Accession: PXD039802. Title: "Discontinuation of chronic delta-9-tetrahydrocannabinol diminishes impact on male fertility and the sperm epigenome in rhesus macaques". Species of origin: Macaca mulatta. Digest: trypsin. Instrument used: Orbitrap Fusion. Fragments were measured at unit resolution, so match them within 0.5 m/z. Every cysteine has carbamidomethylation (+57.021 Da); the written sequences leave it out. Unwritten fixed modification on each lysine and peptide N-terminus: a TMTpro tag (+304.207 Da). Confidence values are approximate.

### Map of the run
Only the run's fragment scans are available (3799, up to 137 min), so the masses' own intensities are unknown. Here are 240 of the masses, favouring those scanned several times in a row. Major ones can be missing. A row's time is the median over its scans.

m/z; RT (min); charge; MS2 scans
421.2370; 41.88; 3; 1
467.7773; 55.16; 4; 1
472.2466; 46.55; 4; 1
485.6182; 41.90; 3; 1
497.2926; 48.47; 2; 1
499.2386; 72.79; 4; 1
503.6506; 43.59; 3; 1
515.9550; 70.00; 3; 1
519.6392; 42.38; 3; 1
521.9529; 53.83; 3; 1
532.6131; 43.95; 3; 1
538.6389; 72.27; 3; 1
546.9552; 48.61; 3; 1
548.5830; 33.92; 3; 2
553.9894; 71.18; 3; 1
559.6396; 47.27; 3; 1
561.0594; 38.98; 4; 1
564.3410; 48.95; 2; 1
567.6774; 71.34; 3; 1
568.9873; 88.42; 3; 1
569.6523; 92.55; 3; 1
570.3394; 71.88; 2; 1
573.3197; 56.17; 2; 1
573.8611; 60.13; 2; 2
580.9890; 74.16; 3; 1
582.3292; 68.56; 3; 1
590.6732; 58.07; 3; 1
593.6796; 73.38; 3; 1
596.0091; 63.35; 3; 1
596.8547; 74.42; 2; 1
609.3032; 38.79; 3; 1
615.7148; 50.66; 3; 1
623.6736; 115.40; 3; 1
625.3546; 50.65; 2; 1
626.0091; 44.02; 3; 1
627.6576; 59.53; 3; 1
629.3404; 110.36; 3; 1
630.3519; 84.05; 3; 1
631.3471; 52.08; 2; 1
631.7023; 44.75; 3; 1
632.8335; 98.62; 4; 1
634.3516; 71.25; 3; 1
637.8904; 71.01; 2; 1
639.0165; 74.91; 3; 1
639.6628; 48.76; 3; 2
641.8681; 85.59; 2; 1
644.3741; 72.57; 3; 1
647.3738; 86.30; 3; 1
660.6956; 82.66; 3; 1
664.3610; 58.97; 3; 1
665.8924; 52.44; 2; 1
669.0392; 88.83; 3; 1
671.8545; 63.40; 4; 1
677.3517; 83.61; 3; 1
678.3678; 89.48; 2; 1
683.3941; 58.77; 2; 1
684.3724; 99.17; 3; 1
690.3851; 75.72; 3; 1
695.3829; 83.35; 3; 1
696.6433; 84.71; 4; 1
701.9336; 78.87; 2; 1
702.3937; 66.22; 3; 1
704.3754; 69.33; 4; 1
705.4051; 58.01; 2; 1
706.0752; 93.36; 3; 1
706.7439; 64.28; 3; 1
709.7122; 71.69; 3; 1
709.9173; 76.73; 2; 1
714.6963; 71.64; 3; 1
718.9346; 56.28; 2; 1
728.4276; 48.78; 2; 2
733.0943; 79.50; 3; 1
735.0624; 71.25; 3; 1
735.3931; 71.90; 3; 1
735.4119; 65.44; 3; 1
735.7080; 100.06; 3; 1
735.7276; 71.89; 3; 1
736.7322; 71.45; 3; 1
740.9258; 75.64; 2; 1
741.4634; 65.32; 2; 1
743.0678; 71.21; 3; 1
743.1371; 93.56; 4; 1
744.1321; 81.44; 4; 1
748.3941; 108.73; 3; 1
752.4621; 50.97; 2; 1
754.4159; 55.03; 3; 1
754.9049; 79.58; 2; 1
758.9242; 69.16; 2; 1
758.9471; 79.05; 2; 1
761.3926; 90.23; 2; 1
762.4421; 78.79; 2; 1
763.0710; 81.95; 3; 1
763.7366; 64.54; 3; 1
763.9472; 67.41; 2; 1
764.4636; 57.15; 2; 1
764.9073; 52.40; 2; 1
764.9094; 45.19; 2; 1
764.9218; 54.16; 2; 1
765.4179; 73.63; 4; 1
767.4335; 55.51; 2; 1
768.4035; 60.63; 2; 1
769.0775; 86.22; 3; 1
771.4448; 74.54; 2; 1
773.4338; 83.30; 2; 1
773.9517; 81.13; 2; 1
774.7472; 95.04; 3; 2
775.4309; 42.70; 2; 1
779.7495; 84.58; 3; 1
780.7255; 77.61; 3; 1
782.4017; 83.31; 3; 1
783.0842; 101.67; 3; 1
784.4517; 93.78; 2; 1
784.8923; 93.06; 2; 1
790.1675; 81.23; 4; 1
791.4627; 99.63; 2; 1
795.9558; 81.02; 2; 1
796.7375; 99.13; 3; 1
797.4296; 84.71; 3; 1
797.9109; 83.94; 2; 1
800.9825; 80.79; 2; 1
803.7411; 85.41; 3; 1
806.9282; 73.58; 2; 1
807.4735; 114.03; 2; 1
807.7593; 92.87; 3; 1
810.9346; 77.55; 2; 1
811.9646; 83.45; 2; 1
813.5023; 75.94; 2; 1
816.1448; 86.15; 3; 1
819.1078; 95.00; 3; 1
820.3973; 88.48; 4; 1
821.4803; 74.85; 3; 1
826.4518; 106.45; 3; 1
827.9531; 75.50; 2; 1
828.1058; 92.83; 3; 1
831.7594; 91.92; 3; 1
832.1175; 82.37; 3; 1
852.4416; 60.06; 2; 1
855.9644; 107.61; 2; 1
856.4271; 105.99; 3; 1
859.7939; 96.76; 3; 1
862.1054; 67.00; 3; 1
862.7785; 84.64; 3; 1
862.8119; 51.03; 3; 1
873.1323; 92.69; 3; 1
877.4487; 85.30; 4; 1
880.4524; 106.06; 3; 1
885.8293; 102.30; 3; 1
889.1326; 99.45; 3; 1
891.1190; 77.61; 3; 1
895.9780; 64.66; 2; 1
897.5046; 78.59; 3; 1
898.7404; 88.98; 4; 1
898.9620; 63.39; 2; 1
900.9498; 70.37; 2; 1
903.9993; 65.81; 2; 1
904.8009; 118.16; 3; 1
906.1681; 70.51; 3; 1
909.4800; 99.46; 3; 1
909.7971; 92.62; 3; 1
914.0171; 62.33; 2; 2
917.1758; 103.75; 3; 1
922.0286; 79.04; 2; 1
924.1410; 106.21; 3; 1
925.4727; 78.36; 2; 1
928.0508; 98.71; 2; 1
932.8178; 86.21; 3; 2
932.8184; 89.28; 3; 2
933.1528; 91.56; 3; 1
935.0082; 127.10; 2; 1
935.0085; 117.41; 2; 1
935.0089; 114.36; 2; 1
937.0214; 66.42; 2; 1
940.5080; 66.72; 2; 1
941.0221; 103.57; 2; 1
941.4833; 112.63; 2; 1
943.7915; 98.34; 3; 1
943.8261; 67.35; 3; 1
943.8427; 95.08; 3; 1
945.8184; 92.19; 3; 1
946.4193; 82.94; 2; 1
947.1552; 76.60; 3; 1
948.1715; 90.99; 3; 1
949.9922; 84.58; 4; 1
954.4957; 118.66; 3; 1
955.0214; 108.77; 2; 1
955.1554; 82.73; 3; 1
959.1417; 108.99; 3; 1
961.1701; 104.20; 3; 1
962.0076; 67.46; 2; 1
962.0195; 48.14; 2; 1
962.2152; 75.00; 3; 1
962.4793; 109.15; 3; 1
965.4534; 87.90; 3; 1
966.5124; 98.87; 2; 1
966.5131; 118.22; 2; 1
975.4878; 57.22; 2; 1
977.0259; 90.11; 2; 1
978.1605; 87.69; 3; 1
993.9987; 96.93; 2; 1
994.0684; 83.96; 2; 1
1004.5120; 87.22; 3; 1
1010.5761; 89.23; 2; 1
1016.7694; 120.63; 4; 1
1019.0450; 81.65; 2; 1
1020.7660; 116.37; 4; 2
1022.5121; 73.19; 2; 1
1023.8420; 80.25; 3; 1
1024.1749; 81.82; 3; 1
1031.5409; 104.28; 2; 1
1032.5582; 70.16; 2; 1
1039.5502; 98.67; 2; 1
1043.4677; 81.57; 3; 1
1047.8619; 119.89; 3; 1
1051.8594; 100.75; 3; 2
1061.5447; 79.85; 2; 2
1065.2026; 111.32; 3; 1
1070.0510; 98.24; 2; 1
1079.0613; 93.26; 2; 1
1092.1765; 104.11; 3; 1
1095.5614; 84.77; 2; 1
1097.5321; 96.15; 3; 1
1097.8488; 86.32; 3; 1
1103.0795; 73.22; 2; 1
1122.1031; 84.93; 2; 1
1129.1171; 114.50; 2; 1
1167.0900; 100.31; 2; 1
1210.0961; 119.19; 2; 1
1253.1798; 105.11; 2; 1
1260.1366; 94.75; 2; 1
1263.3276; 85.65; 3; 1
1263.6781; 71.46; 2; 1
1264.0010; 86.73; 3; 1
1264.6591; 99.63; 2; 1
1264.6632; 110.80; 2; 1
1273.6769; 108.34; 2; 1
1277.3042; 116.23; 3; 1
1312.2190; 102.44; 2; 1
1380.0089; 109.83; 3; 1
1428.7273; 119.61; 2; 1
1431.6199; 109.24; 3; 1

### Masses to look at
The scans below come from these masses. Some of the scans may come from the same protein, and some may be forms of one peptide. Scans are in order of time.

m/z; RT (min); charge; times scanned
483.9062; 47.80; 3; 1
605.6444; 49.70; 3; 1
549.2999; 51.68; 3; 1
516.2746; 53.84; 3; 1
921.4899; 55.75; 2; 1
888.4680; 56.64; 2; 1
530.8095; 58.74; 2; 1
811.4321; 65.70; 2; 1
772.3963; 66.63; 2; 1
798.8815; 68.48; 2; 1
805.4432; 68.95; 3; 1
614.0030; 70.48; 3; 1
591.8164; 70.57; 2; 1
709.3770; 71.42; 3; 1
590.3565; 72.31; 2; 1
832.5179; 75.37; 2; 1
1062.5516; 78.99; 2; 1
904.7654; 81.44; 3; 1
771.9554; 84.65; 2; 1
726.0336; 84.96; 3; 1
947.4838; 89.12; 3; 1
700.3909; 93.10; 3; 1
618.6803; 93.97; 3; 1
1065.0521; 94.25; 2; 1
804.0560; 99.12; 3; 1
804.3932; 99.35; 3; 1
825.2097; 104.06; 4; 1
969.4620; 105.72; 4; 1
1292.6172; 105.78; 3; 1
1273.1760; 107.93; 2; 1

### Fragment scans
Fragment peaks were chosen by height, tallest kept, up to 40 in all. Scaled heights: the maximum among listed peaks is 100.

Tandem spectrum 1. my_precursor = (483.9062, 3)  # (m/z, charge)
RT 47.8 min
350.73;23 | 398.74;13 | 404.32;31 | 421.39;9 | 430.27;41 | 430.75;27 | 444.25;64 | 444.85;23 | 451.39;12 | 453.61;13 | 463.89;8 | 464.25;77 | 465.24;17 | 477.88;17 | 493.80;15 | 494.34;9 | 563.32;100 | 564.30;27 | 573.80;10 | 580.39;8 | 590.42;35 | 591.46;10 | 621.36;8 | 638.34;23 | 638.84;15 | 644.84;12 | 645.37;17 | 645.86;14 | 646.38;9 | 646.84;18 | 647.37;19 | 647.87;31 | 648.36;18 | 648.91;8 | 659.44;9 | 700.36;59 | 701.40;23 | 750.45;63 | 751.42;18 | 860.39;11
Putative peptide: VWCHVCER
How sure: very strong
Source protein: Lymphocyte antigen 6 family member K (LY6K, F6QSP3)
Peak labels:
ion	m/z
y3	464.25
y4	563.32
y5	700.36
y5++	350.73
y6	860.39
y6++	430.75
b1	404.32
b2	590.42
b3	750.45
b4++	444.25
b5++	493.80
b6++	573.80
b7++	638.34
y3 13C	465.24
y4 13C	564.30
b2 13C	591.46
y5 13C	701.40
b3 13C	751.42

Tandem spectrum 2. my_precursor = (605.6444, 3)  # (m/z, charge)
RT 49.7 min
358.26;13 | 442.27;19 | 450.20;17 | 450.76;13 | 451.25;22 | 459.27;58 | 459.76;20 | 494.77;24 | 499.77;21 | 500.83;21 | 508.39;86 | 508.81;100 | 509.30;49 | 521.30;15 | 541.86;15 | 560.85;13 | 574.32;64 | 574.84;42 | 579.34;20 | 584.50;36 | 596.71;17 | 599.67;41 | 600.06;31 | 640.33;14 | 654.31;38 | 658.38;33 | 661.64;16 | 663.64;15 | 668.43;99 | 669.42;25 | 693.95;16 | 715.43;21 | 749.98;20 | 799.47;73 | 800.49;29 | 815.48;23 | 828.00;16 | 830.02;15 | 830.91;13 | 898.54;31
Putative peptide: SEHGW(+15.99)VMCGK
How sure: moderate
Next best: SEHGWVM(+15.99)CGK [very weak]
These differ only in where the modification sits.
Source protein: Uncharacterized protein (EGK_02550, G7N566)
Peak labels for the leading candidate:
ion	m/z
y1	451.25
y2	508.39
y3	668.43
y4	799.47
y5	898.54
y7++	579.34
b2	521.30
b3	658.38
b4	715.43
b4++	358.26
b5++	459.27
b6++	508.81
b7++	574.32
b8++	654.31
b3-H2O	640.33
b6-H2O++	499.77
y5++ or b5-H2O++	450.20
parent-H2O+++	599.67
y3 13C	669.42
y4 13C	800.49

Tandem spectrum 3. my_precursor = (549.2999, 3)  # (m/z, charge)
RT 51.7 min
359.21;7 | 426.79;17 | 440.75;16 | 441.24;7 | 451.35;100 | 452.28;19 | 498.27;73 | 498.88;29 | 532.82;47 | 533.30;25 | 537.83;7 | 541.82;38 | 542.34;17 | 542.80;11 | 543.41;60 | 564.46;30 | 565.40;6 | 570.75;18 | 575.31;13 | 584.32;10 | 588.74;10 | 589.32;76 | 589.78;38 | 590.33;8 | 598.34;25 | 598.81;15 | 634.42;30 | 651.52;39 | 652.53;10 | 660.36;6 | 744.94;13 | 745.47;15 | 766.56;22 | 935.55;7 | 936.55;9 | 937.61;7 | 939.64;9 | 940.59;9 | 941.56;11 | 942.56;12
Putative peptide: HSMGYDSLK
How sure: very strong
Source protein: Neuroserpin (SERPINI1, F6V360)
Peak labels:
ion	m/z
y1	451.35
y2	564.46
y3	651.52
y4	766.56
b3	660.36
b4++	359.21
b5++	440.75
b6++	498.27
b7++	541.82
b8++	598.34
y3-NH3	634.42
b7-H2O++	532.82
b8-H2O++	589.32
parent-H2O+++	543.41
y1 13C	452.28
y2 13C	565.40
y3 13C	652.53

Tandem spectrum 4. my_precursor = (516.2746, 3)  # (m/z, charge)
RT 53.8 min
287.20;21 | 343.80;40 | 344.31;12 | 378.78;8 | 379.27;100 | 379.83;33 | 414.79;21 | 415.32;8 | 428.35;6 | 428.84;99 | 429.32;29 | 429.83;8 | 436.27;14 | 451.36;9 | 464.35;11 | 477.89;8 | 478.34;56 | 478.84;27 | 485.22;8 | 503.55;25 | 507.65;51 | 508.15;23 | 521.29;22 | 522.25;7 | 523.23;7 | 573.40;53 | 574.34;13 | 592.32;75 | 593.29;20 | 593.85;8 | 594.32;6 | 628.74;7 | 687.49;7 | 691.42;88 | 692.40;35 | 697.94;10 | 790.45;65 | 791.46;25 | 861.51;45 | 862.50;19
Putative peptide: MHLAVVACGER
How sure: very strong
Source protein: Glucoside xylosyltransferase 1 (YAF2, A0A5F7ZCK4)
Peak labels:
ion	m/z
y4	521.29
y5	592.32
y6	691.42
y7	790.45
y8	861.51
b1	436.27
b2	573.40
b3++	343.80
b4++	379.27
b5++	428.84
b6++	478.34
b8++	593.85
y2-NH3 or b2++	287.20
y4 13C	522.25
b2 13C	574.34
y5 13C	593.29
y6 13C	692.40
y7 13C	791.46
y8 13C	862.50

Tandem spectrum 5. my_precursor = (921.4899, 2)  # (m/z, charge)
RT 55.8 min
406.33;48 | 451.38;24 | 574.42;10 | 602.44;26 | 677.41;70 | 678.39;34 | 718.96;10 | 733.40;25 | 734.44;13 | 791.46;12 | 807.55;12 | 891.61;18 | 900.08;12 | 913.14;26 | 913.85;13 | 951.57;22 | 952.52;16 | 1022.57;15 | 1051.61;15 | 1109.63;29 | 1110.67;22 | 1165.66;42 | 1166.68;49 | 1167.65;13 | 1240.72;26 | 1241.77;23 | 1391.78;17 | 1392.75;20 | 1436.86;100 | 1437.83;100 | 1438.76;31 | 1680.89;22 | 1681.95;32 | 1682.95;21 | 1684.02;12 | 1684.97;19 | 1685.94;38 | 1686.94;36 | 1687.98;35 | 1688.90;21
Putative peptide: TPVMSACNPEK
How sure: very strong
Source protein: Uncharacterized protein (LOC709999, A0A1D5R6E7)
Peak labels:
ion	m/z
y1	451.38
y3	677.41
y4	791.46
y5	951.57
y6	1022.57
y7	1109.63
y8	1240.72
y10	1436.86
y10++	718.96
b1	406.33
b3	602.44
b4	733.40
b6	891.61
b7	1051.61
b8	1165.66
b10	1391.78
a3	574.42
y3 13C	678.39
b4 13C	734.44
y5 13C	952.52
y7 13C	1110.67
y8 13C	1241.77
y10 13C	1437.83

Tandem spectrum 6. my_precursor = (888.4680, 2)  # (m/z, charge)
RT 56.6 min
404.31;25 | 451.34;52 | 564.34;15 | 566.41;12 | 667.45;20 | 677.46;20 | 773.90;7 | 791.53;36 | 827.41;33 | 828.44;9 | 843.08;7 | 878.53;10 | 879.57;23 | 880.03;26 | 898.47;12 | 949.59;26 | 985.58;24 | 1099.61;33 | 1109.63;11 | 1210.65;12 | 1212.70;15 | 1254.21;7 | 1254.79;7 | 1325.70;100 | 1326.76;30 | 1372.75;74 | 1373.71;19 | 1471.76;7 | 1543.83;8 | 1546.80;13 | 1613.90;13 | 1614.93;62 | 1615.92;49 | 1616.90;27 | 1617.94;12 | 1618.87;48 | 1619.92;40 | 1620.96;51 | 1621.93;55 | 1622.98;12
Putative peptide: VCLNSACTDK
How sure: very strong
Source protein: Uncharacterized protein (LOC709999, A0A1D5R6E7)
Peak labels:
ion	m/z
y1	451.34
y2	566.41
y3	667.45
y4	827.41
y5	898.47
y6	985.58
y7	1099.61
y8	1212.70
y9	1372.75
b1	404.31
b2	564.34
b3	677.46
b4	791.53
b5	878.53
b6	949.59
b7	1109.63
b8	1210.65
b9	1325.70
parent-H2O++	879.57
y4 13C	828.44
b9 13C	1326.76
y9 13C	1373.71

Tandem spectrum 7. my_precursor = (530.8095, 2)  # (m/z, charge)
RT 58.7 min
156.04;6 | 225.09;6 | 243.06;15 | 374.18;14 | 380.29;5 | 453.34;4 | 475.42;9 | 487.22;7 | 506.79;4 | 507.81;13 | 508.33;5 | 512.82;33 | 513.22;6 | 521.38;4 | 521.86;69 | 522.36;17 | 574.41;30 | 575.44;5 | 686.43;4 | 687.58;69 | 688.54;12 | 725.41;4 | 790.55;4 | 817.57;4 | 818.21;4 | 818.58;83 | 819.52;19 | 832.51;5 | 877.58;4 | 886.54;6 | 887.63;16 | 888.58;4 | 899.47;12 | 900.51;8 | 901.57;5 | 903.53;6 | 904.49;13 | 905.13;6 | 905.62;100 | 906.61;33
Putative peptide: AVVLMSH
How sure: very strong
Source protein: Phosphoglycerate kinase (PGK2, F7H0D2)
Peak labels:
ion	m/z
y1	156.04
y2	243.06
y3	374.18
y4	487.22
b2	475.42
b3	574.41
b4	687.58
b5	818.58
b6	905.62
y2-H2O	225.09
b6-H2O	887.63
a5	790.55
a6	877.58
parent-H2O++	521.86
b3 13C	575.44
b4 13C	688.54
b5 13C	819.52
b6-H2O 13C	888.58
b6 13C	906.61

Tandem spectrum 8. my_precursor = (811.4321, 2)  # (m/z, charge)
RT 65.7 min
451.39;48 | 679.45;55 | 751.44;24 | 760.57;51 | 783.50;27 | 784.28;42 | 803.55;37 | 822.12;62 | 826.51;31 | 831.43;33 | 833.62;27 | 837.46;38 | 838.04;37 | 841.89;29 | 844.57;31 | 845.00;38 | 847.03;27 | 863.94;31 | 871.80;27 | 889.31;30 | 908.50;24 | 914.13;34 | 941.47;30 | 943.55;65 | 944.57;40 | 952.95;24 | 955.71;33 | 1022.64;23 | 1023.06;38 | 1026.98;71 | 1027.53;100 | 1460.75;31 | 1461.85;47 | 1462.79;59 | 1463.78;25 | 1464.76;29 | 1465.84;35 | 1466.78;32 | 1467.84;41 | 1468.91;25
Putative peptide: TETFCPMK
How sure: strong
Source protein: VWFD domain-containing protein (F7GIC0)
Peak labels:
ion	m/z
y1	451.39
y3	679.45
b4	783.50
b5	943.55
b6-H2O	1022.64
b5 13C	944.57

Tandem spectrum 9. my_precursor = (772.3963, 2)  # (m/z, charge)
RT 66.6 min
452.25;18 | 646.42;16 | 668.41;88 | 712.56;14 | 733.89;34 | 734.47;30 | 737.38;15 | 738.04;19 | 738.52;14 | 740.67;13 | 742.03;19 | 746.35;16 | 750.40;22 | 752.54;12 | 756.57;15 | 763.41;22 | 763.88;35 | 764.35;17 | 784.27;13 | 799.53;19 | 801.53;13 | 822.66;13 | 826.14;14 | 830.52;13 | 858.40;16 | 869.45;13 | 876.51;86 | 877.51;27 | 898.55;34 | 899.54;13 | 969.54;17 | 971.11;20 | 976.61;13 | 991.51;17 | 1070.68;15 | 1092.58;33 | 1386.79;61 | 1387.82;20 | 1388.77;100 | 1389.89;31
Putative peptide: FTDMVATANNR
How sure: very strong
Source protein: Chitotriosidase-1 (CHIT1, F7E1Y2)
Peak labels:
ion	m/z
y6	646.42
y8	876.51
y9	991.51
y10	1092.58
b1	452.25
b3	668.41
b4	799.53
b5	898.55
b6	969.54
b7	1070.68
y8-H2O	858.40
parent-H2O++	763.88
y8 13C	877.51
b5 13C	899.54

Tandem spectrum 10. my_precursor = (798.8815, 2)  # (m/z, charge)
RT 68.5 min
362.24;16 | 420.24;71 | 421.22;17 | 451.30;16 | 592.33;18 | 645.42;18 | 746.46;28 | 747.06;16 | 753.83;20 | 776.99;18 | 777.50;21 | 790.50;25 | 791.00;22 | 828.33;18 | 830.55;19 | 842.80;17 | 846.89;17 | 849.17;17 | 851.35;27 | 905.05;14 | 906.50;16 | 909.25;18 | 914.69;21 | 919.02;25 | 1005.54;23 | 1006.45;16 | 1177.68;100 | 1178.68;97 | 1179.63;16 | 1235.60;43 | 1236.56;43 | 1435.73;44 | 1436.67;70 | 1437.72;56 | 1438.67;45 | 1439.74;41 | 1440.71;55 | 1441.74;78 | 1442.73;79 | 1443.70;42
Putative peptide: GPWTCVGDMNR
How sure: very strong
Source protein: Deoxyribonuclease-2-alpha (DNASE2, F6YXJ2)
Peak labels:
ion	m/z
y3	420.24
y5	592.33
y7	851.35
y10	1235.60
b1	362.24
b3	645.42
b4	746.46
b5	906.50
b6	1005.54
b8	1177.68
y3 13C	421.22
b6 13C	1006.45

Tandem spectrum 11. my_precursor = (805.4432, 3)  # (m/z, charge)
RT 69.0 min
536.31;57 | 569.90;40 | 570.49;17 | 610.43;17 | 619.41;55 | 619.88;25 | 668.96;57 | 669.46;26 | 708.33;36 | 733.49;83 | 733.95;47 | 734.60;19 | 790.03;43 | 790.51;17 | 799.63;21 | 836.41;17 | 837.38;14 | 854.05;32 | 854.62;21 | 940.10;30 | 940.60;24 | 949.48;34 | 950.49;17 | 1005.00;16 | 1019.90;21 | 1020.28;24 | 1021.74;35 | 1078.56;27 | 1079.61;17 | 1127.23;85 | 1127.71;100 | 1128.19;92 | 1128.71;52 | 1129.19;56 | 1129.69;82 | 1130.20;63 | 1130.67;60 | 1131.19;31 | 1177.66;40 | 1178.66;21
Putative peptide: KISGGSVVELQGDEMTR
How sure: very strong
Source protein: Isocitrate dehydrogenase [NADP] (IDH1, F7GN57)
Peak labels:
ion	m/z
y4	536.31
y6	708.33
y7	836.41
y8	949.48
y9	1078.56
y10	1177.66
b6++	569.90
b7++	619.41
b8++	668.96
b9++	733.49
b10++	790.03
b11++	854.05
b13++	940.10
b14++	1005.00
parent-H2O+++	799.63
y8 13C	950.49
y9 13C	1079.61
y10 13C	1178.66

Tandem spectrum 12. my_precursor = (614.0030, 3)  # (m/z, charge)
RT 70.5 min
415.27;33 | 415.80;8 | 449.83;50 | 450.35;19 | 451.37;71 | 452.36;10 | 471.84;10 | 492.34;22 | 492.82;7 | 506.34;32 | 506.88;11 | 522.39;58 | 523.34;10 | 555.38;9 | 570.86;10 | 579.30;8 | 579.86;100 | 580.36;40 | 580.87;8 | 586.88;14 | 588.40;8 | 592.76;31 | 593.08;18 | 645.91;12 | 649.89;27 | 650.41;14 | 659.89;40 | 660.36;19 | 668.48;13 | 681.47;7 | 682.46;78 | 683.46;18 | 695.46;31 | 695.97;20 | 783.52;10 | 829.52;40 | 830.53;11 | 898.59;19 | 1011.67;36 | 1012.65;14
Putative peptide: HILDDIM(+15.99)CAK
How sure: very strong
Source protein: Lysozyme E (SPACA5, F7FWH5)
Peak labels:
ion	m/z
y1	451.37
y2	522.39
y3	682.46
y4	829.52
y4++	415.27
y5++	471.84
y7++	586.88
b2	555.38
b3	668.48
b4	783.52
b5	898.59
b5++	449.83
b6	1011.67
b6++	506.34
b7++	579.86
b8++	659.89
b9++	695.46
b3-H2O	650.41
b7-H2O++	570.86
y1 13C	452.36
y2 13C	523.34
y3 13C	683.46
y4 13C	830.53
b6 13C	1012.65

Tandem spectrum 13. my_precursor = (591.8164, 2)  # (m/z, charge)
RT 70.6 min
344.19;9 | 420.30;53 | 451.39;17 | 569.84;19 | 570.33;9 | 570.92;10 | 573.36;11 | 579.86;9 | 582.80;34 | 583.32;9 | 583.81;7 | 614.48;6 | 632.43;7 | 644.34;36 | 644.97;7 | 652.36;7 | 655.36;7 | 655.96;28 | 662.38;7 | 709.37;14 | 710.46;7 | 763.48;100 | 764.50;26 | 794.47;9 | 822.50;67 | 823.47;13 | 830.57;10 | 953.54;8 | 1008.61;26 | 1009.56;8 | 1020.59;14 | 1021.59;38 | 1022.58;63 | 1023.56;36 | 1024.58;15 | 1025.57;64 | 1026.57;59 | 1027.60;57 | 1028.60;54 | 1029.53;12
Putative peptide: DMTGIWR
How sure: very strong
Source protein: Chloride intracellular channel protein (CLIC4, F6PP70)
Peak labels:
ion	m/z
y5	632.43
y6	763.48
b1	420.30
b3	652.36
b4	709.37
b5	822.50
b6	1008.61
y2-NH3	344.19
y5-H2O	614.48
a5	794.47
parent-H2O++	582.80
b4 13C	710.46
y6 13C	764.50
b5 13C	823.47
b6 13C	1009.56

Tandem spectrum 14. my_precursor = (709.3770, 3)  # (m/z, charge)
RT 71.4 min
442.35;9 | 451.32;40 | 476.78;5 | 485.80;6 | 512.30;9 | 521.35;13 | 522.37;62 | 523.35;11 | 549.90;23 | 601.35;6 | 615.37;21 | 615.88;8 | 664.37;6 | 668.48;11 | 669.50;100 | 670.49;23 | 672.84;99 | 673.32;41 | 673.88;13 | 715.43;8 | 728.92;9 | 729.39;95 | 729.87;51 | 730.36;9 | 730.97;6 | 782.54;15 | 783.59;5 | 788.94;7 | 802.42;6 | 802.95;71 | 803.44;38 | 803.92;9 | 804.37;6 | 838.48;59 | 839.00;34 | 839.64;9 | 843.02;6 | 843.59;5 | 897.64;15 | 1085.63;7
Putative peptide: HPESNTAGMDIFAK
How sure: very strong
Source protein: Chloride intracellular channel protein (CLIC4, F6PP70)
Peak labels:
ion	m/z
y1	451.32
y2	522.37
y3	669.50
y4	782.54
y5	897.64
y7	1085.63
y13++	843.02
b1	442.35
b3	668.48
b6++	485.80
b8++	549.90
b9++	615.37
b10++	672.84
b11++	729.39
b12++	802.95
b13++	838.48
b7-H2O++	512.30
b7++ or b2-H2O	521.35
y2 13C	523.35
y3 13C	670.49
y4 13C	783.59

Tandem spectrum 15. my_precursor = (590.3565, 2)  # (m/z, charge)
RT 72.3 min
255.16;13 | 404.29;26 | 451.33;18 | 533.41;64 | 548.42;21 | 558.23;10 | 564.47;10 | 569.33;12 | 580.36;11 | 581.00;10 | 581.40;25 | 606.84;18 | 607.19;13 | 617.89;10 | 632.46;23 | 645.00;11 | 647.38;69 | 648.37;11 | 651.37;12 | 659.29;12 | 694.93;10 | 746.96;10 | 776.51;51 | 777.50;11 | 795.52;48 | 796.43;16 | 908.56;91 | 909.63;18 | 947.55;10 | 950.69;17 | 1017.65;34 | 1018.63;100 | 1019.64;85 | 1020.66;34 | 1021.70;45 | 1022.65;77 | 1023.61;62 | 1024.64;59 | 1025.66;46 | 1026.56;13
Putative peptide: VEVYLPR
How sure: very strong
Source protein: Neuroserpin (SERPINI1, F6V360)
Peak labels:
ion	m/z
y4	548.42
y5	647.38
y6	776.51
b1	404.29
b2	533.41
b3	632.46
b4	795.52
b5	908.56
y2-NH3	255.16
parent-H2O++	581.40
y5 13C	648.37
b4 13C	796.43
b5 13C	909.63

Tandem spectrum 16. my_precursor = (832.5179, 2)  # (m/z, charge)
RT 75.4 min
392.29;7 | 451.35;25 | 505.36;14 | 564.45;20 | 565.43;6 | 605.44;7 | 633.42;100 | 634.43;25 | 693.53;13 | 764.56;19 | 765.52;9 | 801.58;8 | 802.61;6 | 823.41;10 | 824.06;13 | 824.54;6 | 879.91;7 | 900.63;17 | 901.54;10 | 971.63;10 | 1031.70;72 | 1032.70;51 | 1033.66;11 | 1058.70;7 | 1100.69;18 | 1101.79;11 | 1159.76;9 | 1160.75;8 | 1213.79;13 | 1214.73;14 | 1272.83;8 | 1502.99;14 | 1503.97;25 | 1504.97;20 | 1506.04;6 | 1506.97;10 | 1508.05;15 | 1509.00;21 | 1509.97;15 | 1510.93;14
Putative peptide: SLQPVAAELK
How sure: very strong
Source protein: Phosphoglycerate kinase (PGK2, F7H0D2)
Peak labels:
ion	m/z
y1	451.35
y2	564.45
y3	693.53
y4	764.56
y7	1031.70
y8	1159.76
y9	1272.83
b1	392.29
b2	505.36
b3	633.42
b6	900.63
b7	971.63
b8	1100.69
b9	1213.79
a3	605.44
a5	801.58
parent-H2O++	823.41
y2 13C	565.43
b3 13C	634.43
y4 13C	765.52
b6 13C	901.54
y7 13C	1032.70
b8 13C	1101.79
y8 13C	1160.75

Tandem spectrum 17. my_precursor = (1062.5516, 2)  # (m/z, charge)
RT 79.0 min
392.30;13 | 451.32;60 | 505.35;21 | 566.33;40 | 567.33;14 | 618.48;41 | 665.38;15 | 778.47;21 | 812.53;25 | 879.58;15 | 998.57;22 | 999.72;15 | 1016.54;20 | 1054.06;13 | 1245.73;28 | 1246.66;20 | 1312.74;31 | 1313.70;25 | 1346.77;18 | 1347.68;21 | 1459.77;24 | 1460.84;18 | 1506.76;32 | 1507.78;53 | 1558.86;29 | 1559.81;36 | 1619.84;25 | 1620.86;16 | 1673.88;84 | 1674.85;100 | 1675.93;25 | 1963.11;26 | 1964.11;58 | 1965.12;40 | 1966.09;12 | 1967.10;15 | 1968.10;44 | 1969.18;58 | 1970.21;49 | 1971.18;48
Putative peptide: SIICTSCGEFVDK
How sure: very strong
Source protein: UPAR/Ly6 domain-containing protein (A0A5F8AFE9)
Peak labels:
ion	m/z
y1	451.32
y2	566.33
y3	665.38
y4	812.53
y6	998.57
y8	1245.73
y9	1346.77
y10	1506.76
y11	1619.84
b1	392.30
b2	505.35
b3	618.48
b4	778.47
b5	879.58
b9	1312.74
b10	1459.77
b11	1558.86
b12	1673.88
y2 13C	567.33
y6 13C	999.72
y8 13C	1246.66
b9 13C	1313.70
b10 13C	1460.84
y11 13C	1620.86
b12 13C	1674.85

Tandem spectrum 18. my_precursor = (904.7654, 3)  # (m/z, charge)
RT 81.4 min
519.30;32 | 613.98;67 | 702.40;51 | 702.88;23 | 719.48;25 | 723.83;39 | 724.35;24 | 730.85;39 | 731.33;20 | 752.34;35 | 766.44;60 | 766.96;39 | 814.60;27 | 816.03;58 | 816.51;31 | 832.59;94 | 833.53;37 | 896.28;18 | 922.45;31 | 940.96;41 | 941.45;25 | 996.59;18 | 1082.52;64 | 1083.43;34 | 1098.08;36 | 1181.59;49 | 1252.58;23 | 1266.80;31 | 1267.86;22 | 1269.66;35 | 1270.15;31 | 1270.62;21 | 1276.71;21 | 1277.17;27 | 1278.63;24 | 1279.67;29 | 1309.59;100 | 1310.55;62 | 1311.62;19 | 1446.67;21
Putative peptide: VDVTLPSSYHGAVCGLCGNMDR
How sure: very strong
Source protein: VWFD domain-containing protein (F7GIC0)
Peak labels:
ion	m/z
y6	752.34
y8	922.45
y9	1082.52
y10	1181.59
y11	1252.58
y12	1309.59
y13	1446.67
y13++	723.83
y17++	940.96
b2	519.30
b4	719.48
b5	832.59
b9	1266.80
b10++	702.40
b11++	730.85
b12++	766.44
b13++	816.03
b14++	896.28
b21++	1269.66
b5-H2O	814.60
b5 13C	833.53
y9 13C	1083.43
b9 13C	1267.86
y12 13C	1310.55

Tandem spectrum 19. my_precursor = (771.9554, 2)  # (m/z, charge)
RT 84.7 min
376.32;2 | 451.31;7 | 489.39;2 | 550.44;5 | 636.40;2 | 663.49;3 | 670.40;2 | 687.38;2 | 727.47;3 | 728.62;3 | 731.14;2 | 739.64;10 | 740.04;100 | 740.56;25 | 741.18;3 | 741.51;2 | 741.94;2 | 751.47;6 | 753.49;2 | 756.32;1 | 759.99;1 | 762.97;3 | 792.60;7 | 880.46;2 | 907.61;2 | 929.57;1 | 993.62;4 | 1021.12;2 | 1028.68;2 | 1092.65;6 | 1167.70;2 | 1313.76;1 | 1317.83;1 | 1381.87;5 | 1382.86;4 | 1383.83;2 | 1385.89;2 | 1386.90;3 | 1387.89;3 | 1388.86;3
Putative peptide: ALM(+15.99)DEIVK
How sure: very strong
Source protein: Phosphoglycerate kinase (PGK2, F7H0D2)
Peak labels:
ion	m/z
y1	451.31
y2	550.44
y3	663.49
y4	792.60
y5	907.61
y7	1167.70
b1	376.32
b2	489.39
b3	636.40
b4	751.47
b5	880.46
b6	993.62
b7	1092.65
parent-H2O++	762.97

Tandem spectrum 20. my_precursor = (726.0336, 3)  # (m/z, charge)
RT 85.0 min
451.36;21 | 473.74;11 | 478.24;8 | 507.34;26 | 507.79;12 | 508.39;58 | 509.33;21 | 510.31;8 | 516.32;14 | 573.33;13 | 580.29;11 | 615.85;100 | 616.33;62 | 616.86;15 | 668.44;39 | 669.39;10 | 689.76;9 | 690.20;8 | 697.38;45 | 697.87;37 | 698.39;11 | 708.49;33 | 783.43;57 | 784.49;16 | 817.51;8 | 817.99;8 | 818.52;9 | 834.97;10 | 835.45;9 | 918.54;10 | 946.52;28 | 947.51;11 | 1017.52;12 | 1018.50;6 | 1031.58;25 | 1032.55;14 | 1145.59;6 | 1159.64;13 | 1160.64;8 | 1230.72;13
Putative peptide: DYSFTIQAYDCGK
How sure: very strong
Source protein: Beta-catenin-interacting protein 1 (CLSTN1, F7HLC1)
Peak labels:
ion	m/z
y1	451.36
y2	508.39
y3	668.44
y4	783.43
y5	946.52
y5++	473.74
y6	1017.52
y7	1145.59
y7++	573.33
b4	817.51
b5	918.54
b6	1031.58
b6++	516.32
b7	1159.64
b7++	580.29
b8	1230.72
b8++	615.85
b9++	697.38
b11++	834.97
b6-H2O++	507.34
y3 13C	669.39
y4 13C	784.49
y5 13C	947.51
y6 13C	1018.50
b6 13C	1032.55
b7 13C	1160.64

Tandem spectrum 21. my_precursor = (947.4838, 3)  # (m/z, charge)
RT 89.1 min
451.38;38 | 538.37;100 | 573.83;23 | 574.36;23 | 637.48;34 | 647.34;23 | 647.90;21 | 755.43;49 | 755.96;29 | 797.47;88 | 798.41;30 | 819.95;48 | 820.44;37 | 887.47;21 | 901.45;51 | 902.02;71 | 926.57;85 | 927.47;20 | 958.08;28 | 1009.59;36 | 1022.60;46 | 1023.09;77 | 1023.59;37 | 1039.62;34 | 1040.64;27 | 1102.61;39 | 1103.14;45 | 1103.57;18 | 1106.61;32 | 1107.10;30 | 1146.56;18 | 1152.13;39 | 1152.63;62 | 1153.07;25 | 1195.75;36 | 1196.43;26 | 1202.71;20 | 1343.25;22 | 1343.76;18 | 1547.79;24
Putative peptide: LVNSQYHFTDEYLECVSK
How sure: very strong
Source protein: Glypican-4 (GPC4, G7NRL5)
Peak labels:
ion	m/z
y1	451.38
y2	538.37
y3	637.48
y4	797.47
y5	926.57
y6	1039.62
y7	1202.71
y10	1547.79
b6	1009.59
b7	1146.56
b7++	573.83
b8++	647.34
b10++	755.43
b11++	819.95
b12++	901.45
b13++	958.08
b14++	1022.60
b15++	1102.61
b16++	1152.13
b17++	1195.75
y4 13C	798.41
y5 13C	927.47
y6 13C	1040.64

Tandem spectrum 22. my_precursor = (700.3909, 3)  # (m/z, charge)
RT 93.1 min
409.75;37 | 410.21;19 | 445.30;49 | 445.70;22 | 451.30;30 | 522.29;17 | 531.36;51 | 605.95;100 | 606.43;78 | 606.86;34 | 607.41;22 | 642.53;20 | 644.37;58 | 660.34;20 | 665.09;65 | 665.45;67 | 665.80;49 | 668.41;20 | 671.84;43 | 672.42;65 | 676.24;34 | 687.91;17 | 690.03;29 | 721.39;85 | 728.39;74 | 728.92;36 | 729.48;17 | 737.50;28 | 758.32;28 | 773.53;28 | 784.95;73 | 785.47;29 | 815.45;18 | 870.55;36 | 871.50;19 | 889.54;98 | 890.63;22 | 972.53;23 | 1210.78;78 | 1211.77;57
Putative peptide: ACANPAPGSVILLENLR
How sure: strong
Source protein: Phosphoglycerate kinase (PGK2, F7H0D2)
Peak labels:
ion	m/z
y4	531.36
y5	644.37
y7	870.55
y11	1210.78
y11++	605.95
y13++	690.03
b4	721.39
b6	889.54
b8++	522.29
b11++	671.84
b12++	728.39
b13++	784.95
y15-H2O++	773.53
b6 13C	890.63
y11 13C	1211.77

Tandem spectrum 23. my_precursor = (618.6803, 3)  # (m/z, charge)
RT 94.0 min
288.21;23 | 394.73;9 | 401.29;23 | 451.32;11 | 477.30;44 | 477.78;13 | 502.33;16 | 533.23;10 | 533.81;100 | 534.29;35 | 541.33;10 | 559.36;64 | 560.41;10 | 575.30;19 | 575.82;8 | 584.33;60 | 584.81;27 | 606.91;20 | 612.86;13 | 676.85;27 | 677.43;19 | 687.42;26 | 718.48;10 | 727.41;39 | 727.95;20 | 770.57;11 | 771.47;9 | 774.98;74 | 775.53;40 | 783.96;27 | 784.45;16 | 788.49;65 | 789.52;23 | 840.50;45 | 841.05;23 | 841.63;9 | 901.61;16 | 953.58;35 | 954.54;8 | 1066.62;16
Putative peptide: EGYADLITQGTILR
How sure: very strong
Source protein: Phospholipid-transporting ATPase (ATP8B3, A0A1D5QUF3)
Peak labels:
ion	m/z
y2	288.21
y3	401.29
y4	502.33
y5	559.36
y6	687.42
y7	788.49
y7++	394.73
y8	901.61
y8++	451.32
b6	953.58
b6++	477.30
b7	1066.62
b7++	533.81
b8++	584.33
b10++	676.85
b11++	727.41
b12++	783.96
y5-H2O	541.33
b8-H2O++	575.30
b11-H2O++	718.48
b12-H2O++	774.98
b13++ or b5	840.50
parent-H2O+++	612.86
y5 13C	560.41
y7 13C	789.52
b6 13C	954.54

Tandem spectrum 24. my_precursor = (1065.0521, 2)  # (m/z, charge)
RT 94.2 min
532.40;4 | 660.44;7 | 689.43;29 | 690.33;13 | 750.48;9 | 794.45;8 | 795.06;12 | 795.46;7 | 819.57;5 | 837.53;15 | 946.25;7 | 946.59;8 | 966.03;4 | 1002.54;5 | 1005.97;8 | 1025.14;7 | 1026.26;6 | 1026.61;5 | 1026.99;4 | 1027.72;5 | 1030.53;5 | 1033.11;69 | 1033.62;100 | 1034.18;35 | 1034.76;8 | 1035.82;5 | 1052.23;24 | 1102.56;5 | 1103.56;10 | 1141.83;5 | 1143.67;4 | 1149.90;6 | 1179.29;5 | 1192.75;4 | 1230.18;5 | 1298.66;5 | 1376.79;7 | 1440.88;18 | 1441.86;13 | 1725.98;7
Putative peptide: VQAM(+15.99)YIWIDGTGEGLR
How sure: strong
Source protein: Glutamine synthetase (GLUL, F7CAM5)
Peak labels:
ion	m/z
y7	689.43
y10	1103.56
y15	1725.98
b2	532.40
b4	750.48
b6	1026.61
b9	1440.88
y7 13C	690.33
b9 13C	1441.86

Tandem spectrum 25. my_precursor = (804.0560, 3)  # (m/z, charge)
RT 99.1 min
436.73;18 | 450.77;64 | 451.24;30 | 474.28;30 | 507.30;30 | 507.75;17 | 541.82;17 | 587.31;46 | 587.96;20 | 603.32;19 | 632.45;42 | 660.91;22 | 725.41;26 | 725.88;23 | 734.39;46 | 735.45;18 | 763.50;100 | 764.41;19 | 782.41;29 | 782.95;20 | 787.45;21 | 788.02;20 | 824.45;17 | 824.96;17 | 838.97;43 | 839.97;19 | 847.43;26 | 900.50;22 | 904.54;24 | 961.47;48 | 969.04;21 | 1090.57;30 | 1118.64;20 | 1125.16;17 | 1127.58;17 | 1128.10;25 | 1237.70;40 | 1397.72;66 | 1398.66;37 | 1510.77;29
Putative peptide: QQAMHLCFENLMEGIER
How sure: very strong
Source protein: Exportin 7 (XPO7, F6RT93)
Peak labels:
ion	m/z
y4	474.28
y5	603.32
y6	734.39
y7	847.43
y8	961.47
y9	1090.57
y10	1237.70
y11	1397.72
y12	1510.77
y13++	824.45
b3	632.45
b4	763.50
b5	900.50
b5++	450.77
b6++	507.30
b7++	587.31
b8++	660.91
b9++	725.41
b10++	782.41
b11++	838.97
b12++	904.54
b13++	969.04
b16++	1118.64
y6 13C	735.45
b4 13C	764.41
y11 13C	1398.66

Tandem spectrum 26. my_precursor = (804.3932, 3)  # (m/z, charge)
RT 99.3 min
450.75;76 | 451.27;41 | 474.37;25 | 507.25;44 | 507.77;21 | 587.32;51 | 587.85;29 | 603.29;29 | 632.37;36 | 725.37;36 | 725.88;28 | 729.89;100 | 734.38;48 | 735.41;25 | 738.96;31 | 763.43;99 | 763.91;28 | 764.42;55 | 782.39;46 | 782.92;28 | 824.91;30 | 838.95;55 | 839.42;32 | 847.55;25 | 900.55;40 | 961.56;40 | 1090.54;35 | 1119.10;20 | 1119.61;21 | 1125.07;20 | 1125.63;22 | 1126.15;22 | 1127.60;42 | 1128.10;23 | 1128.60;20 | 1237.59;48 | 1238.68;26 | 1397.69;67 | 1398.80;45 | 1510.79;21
Putative peptide: QQAMHLCFENLMEGIER selected as M+1
How sure: strong
Source protein: Exportin 7 (XPO7, F6RT93)
Peak labels:
ion	m/z
y4	474.37
y5	603.29
y6	734.38
y7	847.55
y8	961.56
y9	1090.54
y10	1237.59
y11	1397.69
y12	1510.79
b3	632.37
b4	763.43
b5	900.55
b5++	450.75
b6++	507.25
b7++	587.32
b9++	725.37
b10++	782.39
b11++	838.95
y6 13C	735.41
y10 13C	1238.68
y11 13C	1398.80

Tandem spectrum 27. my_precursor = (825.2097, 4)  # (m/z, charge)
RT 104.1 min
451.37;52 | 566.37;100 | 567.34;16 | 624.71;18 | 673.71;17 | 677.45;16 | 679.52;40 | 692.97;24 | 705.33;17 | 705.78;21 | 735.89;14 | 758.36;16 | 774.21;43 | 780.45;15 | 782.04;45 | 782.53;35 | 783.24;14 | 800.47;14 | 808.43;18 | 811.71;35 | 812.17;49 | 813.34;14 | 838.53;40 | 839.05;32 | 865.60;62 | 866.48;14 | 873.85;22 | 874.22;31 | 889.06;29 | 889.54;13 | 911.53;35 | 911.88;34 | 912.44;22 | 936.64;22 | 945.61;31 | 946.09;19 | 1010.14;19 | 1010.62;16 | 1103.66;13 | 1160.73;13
Putative peptide: GVQIQAHPSQLVLTLEGEDIGELDK
How sure: very strong
Source protein: Beta-catenin-interacting protein 1 (CLSTN1, F7HLC1)
Peak labels:
ion	m/z
y1	451.37
y2	566.37
y3	679.52
y4	808.43
y5	865.60
y12++	812.17
b12++	782.04
b13++	838.53
b14++	889.06
b15++	945.61
b16++	1010.14
b19++	1160.73
b15-H2O++	936.64
y2 13C	567.34
y5 13C	866.48

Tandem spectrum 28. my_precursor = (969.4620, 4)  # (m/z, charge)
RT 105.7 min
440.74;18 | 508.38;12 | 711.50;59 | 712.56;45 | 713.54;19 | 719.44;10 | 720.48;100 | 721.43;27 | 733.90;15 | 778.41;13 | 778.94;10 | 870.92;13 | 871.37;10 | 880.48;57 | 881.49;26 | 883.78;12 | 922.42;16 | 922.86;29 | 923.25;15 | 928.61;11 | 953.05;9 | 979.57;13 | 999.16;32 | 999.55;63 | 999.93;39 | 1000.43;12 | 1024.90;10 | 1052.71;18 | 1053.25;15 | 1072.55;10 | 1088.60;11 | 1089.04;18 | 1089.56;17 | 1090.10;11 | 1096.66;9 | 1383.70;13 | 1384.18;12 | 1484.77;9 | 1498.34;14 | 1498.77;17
Putative peptide: NYDGDVQSDSVAQGYGSLGMM(+15.99)TSVLVCPDGK
How sure: very weak
Next best: NYDGDVQSDSVAQGYGSLGM(+15.99)MTSVLVCPDGK [very weak]
These differ only in where the modification sits.
Source protein: Isocitrate dehydrogenase [NADP] (IDH1, F7GN57), if the peptide is right
Peak labels for the leading candidate:
ion	m/z
y2	508.38
y4	720.48
y5	880.48
y5++	440.74
y6	979.57
b11	1484.77
b17++	1024.90
b26++	1498.34
b7 or y18++	1096.66
y4 13C	721.43
y5 13C	881.49

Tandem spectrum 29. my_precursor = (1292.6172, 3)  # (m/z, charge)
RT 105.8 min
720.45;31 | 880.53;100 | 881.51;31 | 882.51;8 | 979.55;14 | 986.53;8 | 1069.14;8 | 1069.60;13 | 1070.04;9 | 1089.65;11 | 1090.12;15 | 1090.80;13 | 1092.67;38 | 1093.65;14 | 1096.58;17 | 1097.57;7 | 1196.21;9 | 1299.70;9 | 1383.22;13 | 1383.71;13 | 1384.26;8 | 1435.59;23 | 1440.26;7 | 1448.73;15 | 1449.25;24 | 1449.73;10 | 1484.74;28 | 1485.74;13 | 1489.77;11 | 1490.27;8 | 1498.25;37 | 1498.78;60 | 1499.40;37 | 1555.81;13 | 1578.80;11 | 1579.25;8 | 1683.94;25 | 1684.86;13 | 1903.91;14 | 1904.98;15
Putative peptide: NYDGDVQSDSVAQGYGSLGM(+15.99)MTSVLVCPDGK selected as M+1
How sure: weak
Next best: N(+0.98)YDGDVQSDSVAQGYGSLGM(+15.99)MTSVLVCPDGK [very weak]; NYDGDVQSDSVAQ(+0.98)GYGSLGMM(+15.99)TSVLVCPDGK [very weak]; NYDGDVQSDSVAQ(+0.98)GYGSLGM(+15.99)MTSVLVCPDGK [very weak]
Source protein: Isocitrate dehydrogenase [NADP] (IDH1, F7GN57), if the peptide is right
Peak labels for the leading candidate:
ion	m/z
y4	720.45
y5	880.53
y6	979.55
y7	1092.67
y16++	986.53
y20++	1196.21
b11	1484.74
b12	1555.81
b13	1683.94
b15	1903.91
b25++	1448.73
b26++	1498.25
b24-H2O++	1383.22
b7 or y18++	1096.58
y5 13C	881.51
y7 13C	1093.65
b11 13C	1485.74
b13 13C	1684.86
b15 13C	1904.98

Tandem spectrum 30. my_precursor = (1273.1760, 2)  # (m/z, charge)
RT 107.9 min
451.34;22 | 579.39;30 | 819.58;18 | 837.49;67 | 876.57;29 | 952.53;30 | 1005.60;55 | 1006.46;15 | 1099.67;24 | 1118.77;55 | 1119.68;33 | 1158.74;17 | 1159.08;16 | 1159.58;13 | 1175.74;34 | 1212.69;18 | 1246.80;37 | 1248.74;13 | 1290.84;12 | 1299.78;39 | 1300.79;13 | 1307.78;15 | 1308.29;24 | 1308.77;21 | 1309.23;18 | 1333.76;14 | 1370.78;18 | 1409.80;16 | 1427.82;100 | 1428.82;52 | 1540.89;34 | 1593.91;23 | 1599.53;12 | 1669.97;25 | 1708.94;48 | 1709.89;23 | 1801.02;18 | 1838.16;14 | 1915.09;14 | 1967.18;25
Putative peptide: VLNNMEIGASLFDEEGAK
How sure: very strong
Source protein: Phosphoglycerate kinase (PGK2, F7H0D2)
Peak labels:
ion	m/z
y1	451.34
y3	579.39
y5	837.49
y6	952.53
y7	1099.67
y8	1212.69
y9	1299.78
y10	1370.78
y11	1427.82
y12	1540.89
y13	1669.97
y14	1801.02
y15	1915.09
b5	876.57
b6	1005.60
b7	1118.77
b8	1175.74
b9	1246.80
b10	1333.76
b12	1593.91
b13	1708.94
b14	1838.16
b15	1967.18
y5-H2O	819.58
y11-H2O	1409.80
b8-NH3	1158.74
b6 13C	1006.46
b7 13C	1119.68
y9 13C	1300.79
y11 13C	1428.82
b13 13C	1709.89

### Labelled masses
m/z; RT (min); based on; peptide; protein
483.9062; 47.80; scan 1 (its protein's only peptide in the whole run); VWCHVCER; LY6K (rests on one peptide)
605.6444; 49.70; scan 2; SEHGW(+15.99)VMCGK (site uncertain); Uncharacterized protein (G7N566)
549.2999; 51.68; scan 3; HSMGYDSLK; SERPINI1
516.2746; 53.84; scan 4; MHLAVVACGER; YAF2
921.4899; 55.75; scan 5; TPVMSACNPEK; Uncharacterized protein (A0A1D5R6E7)
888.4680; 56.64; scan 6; VCLNSACTDK; Uncharacterized protein (A0A1D5R6E7)
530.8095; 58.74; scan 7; AVVLMSH; PGK2
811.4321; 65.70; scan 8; TETFCPMK; VWFD domain-containing protein (F7GIC0)
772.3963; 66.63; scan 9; FTDMVATANNR; CHIT1
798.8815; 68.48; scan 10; GPWTCVGDMNR; DNASE2
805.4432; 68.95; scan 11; KISGGSVVELQGDEMTR; IDH1
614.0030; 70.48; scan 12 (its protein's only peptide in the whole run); HILDDIM(+15.99)CAK; SPACA5 (rests on one peptide)
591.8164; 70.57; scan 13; DMTGIWR; CLIC4
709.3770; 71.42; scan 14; HPESNTAGMDIFAK; CLIC4
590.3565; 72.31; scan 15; VEVYLPR; SERPINI1
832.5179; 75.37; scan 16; SLQPVAAELK; PGK2
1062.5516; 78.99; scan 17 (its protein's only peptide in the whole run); SIICTSCGEFVDK; UPAR/Ly6 domain-containing protein (A0A5F8AFE9) (rests on one peptide)
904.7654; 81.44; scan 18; VDVTLPSSYHGAVCGLCGNMDR; VWFD domain-containing protein (F7GIC0)
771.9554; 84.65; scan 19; ALM(+15.99)DEIVK; PGK2
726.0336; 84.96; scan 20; DYSFTIQAYDCGK; CLSTN1
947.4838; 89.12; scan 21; LVNSQYHFTDEYLECVSK; GPC4
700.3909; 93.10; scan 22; ACANPAPGSVILLENLR; PGK2
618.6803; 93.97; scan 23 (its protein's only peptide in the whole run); EGYADLITQGTILR; ATP8B3 (rests on one peptide)
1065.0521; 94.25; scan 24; VQAM(+15.99)YIWIDGTGEGLR; GLUL
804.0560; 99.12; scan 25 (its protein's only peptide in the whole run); QQAMHLCFENLMEGIER; XPO7 (rests on one peptide)
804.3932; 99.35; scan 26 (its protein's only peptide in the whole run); QQAMHLCFENLMEGIER selected as M+1; XPO7 (rests on one peptide)
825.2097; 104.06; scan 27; GVQIQAHPSQLVLTLEGEDIGELDK; CLSTN1
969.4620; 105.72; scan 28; NYDGDVQSDSVAQGYGSLGMM(+15.99)TSVLVCPDGK (only a guess); IDH1, if the peptide is right
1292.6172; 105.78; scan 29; NYDGDVQSDSVAQGYGSLGM(+15.99)MTSVLVCPDGK selected as M+1 (uncertain); IDH1, if the peptide is right
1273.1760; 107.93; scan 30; VLNNMEIGASLFDEEGAK; PGK2

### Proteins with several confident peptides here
- Scans 3 and 15: 2 peptides of Neuroserpin (SERPINI1, F6V360). These scans cover residues 74-82 and 288-294 of its 410 residues.
- Scans 5 and 6: 2 peptides of Uncharacterized protein (LOC709999, A0A1D5R6E7). These scans cover residues 657-677 of its 831 residues.
- Scans 7, 16, 19, 22 and 30: 5 peptides of Phosphoglycerate kinase (PGK2, F7H0D2). These scans cover residues 37-43, 57-66, 87-103, 227-244 and 334-341 of its 377 residues.
- Scans 8 and 18: 2 peptides of VWFD domain-containing protein (F7GIC0). These scans cover residues 404-411 and 668-689 of its 1667 residues.
- Scans 13 and 14: 2 peptides of Chloride intracellular channel protein (CLIC4, F6PP70). These scans cover residues 111-124 and 213-219 of its 253 residues.
- Scans 20 and 27: 2 peptides of Beta-catenin-interacting protein 1 (CLSTN1, F7HLC1). These scans cover residues 200-212 and 653-677 of its 1114 residues.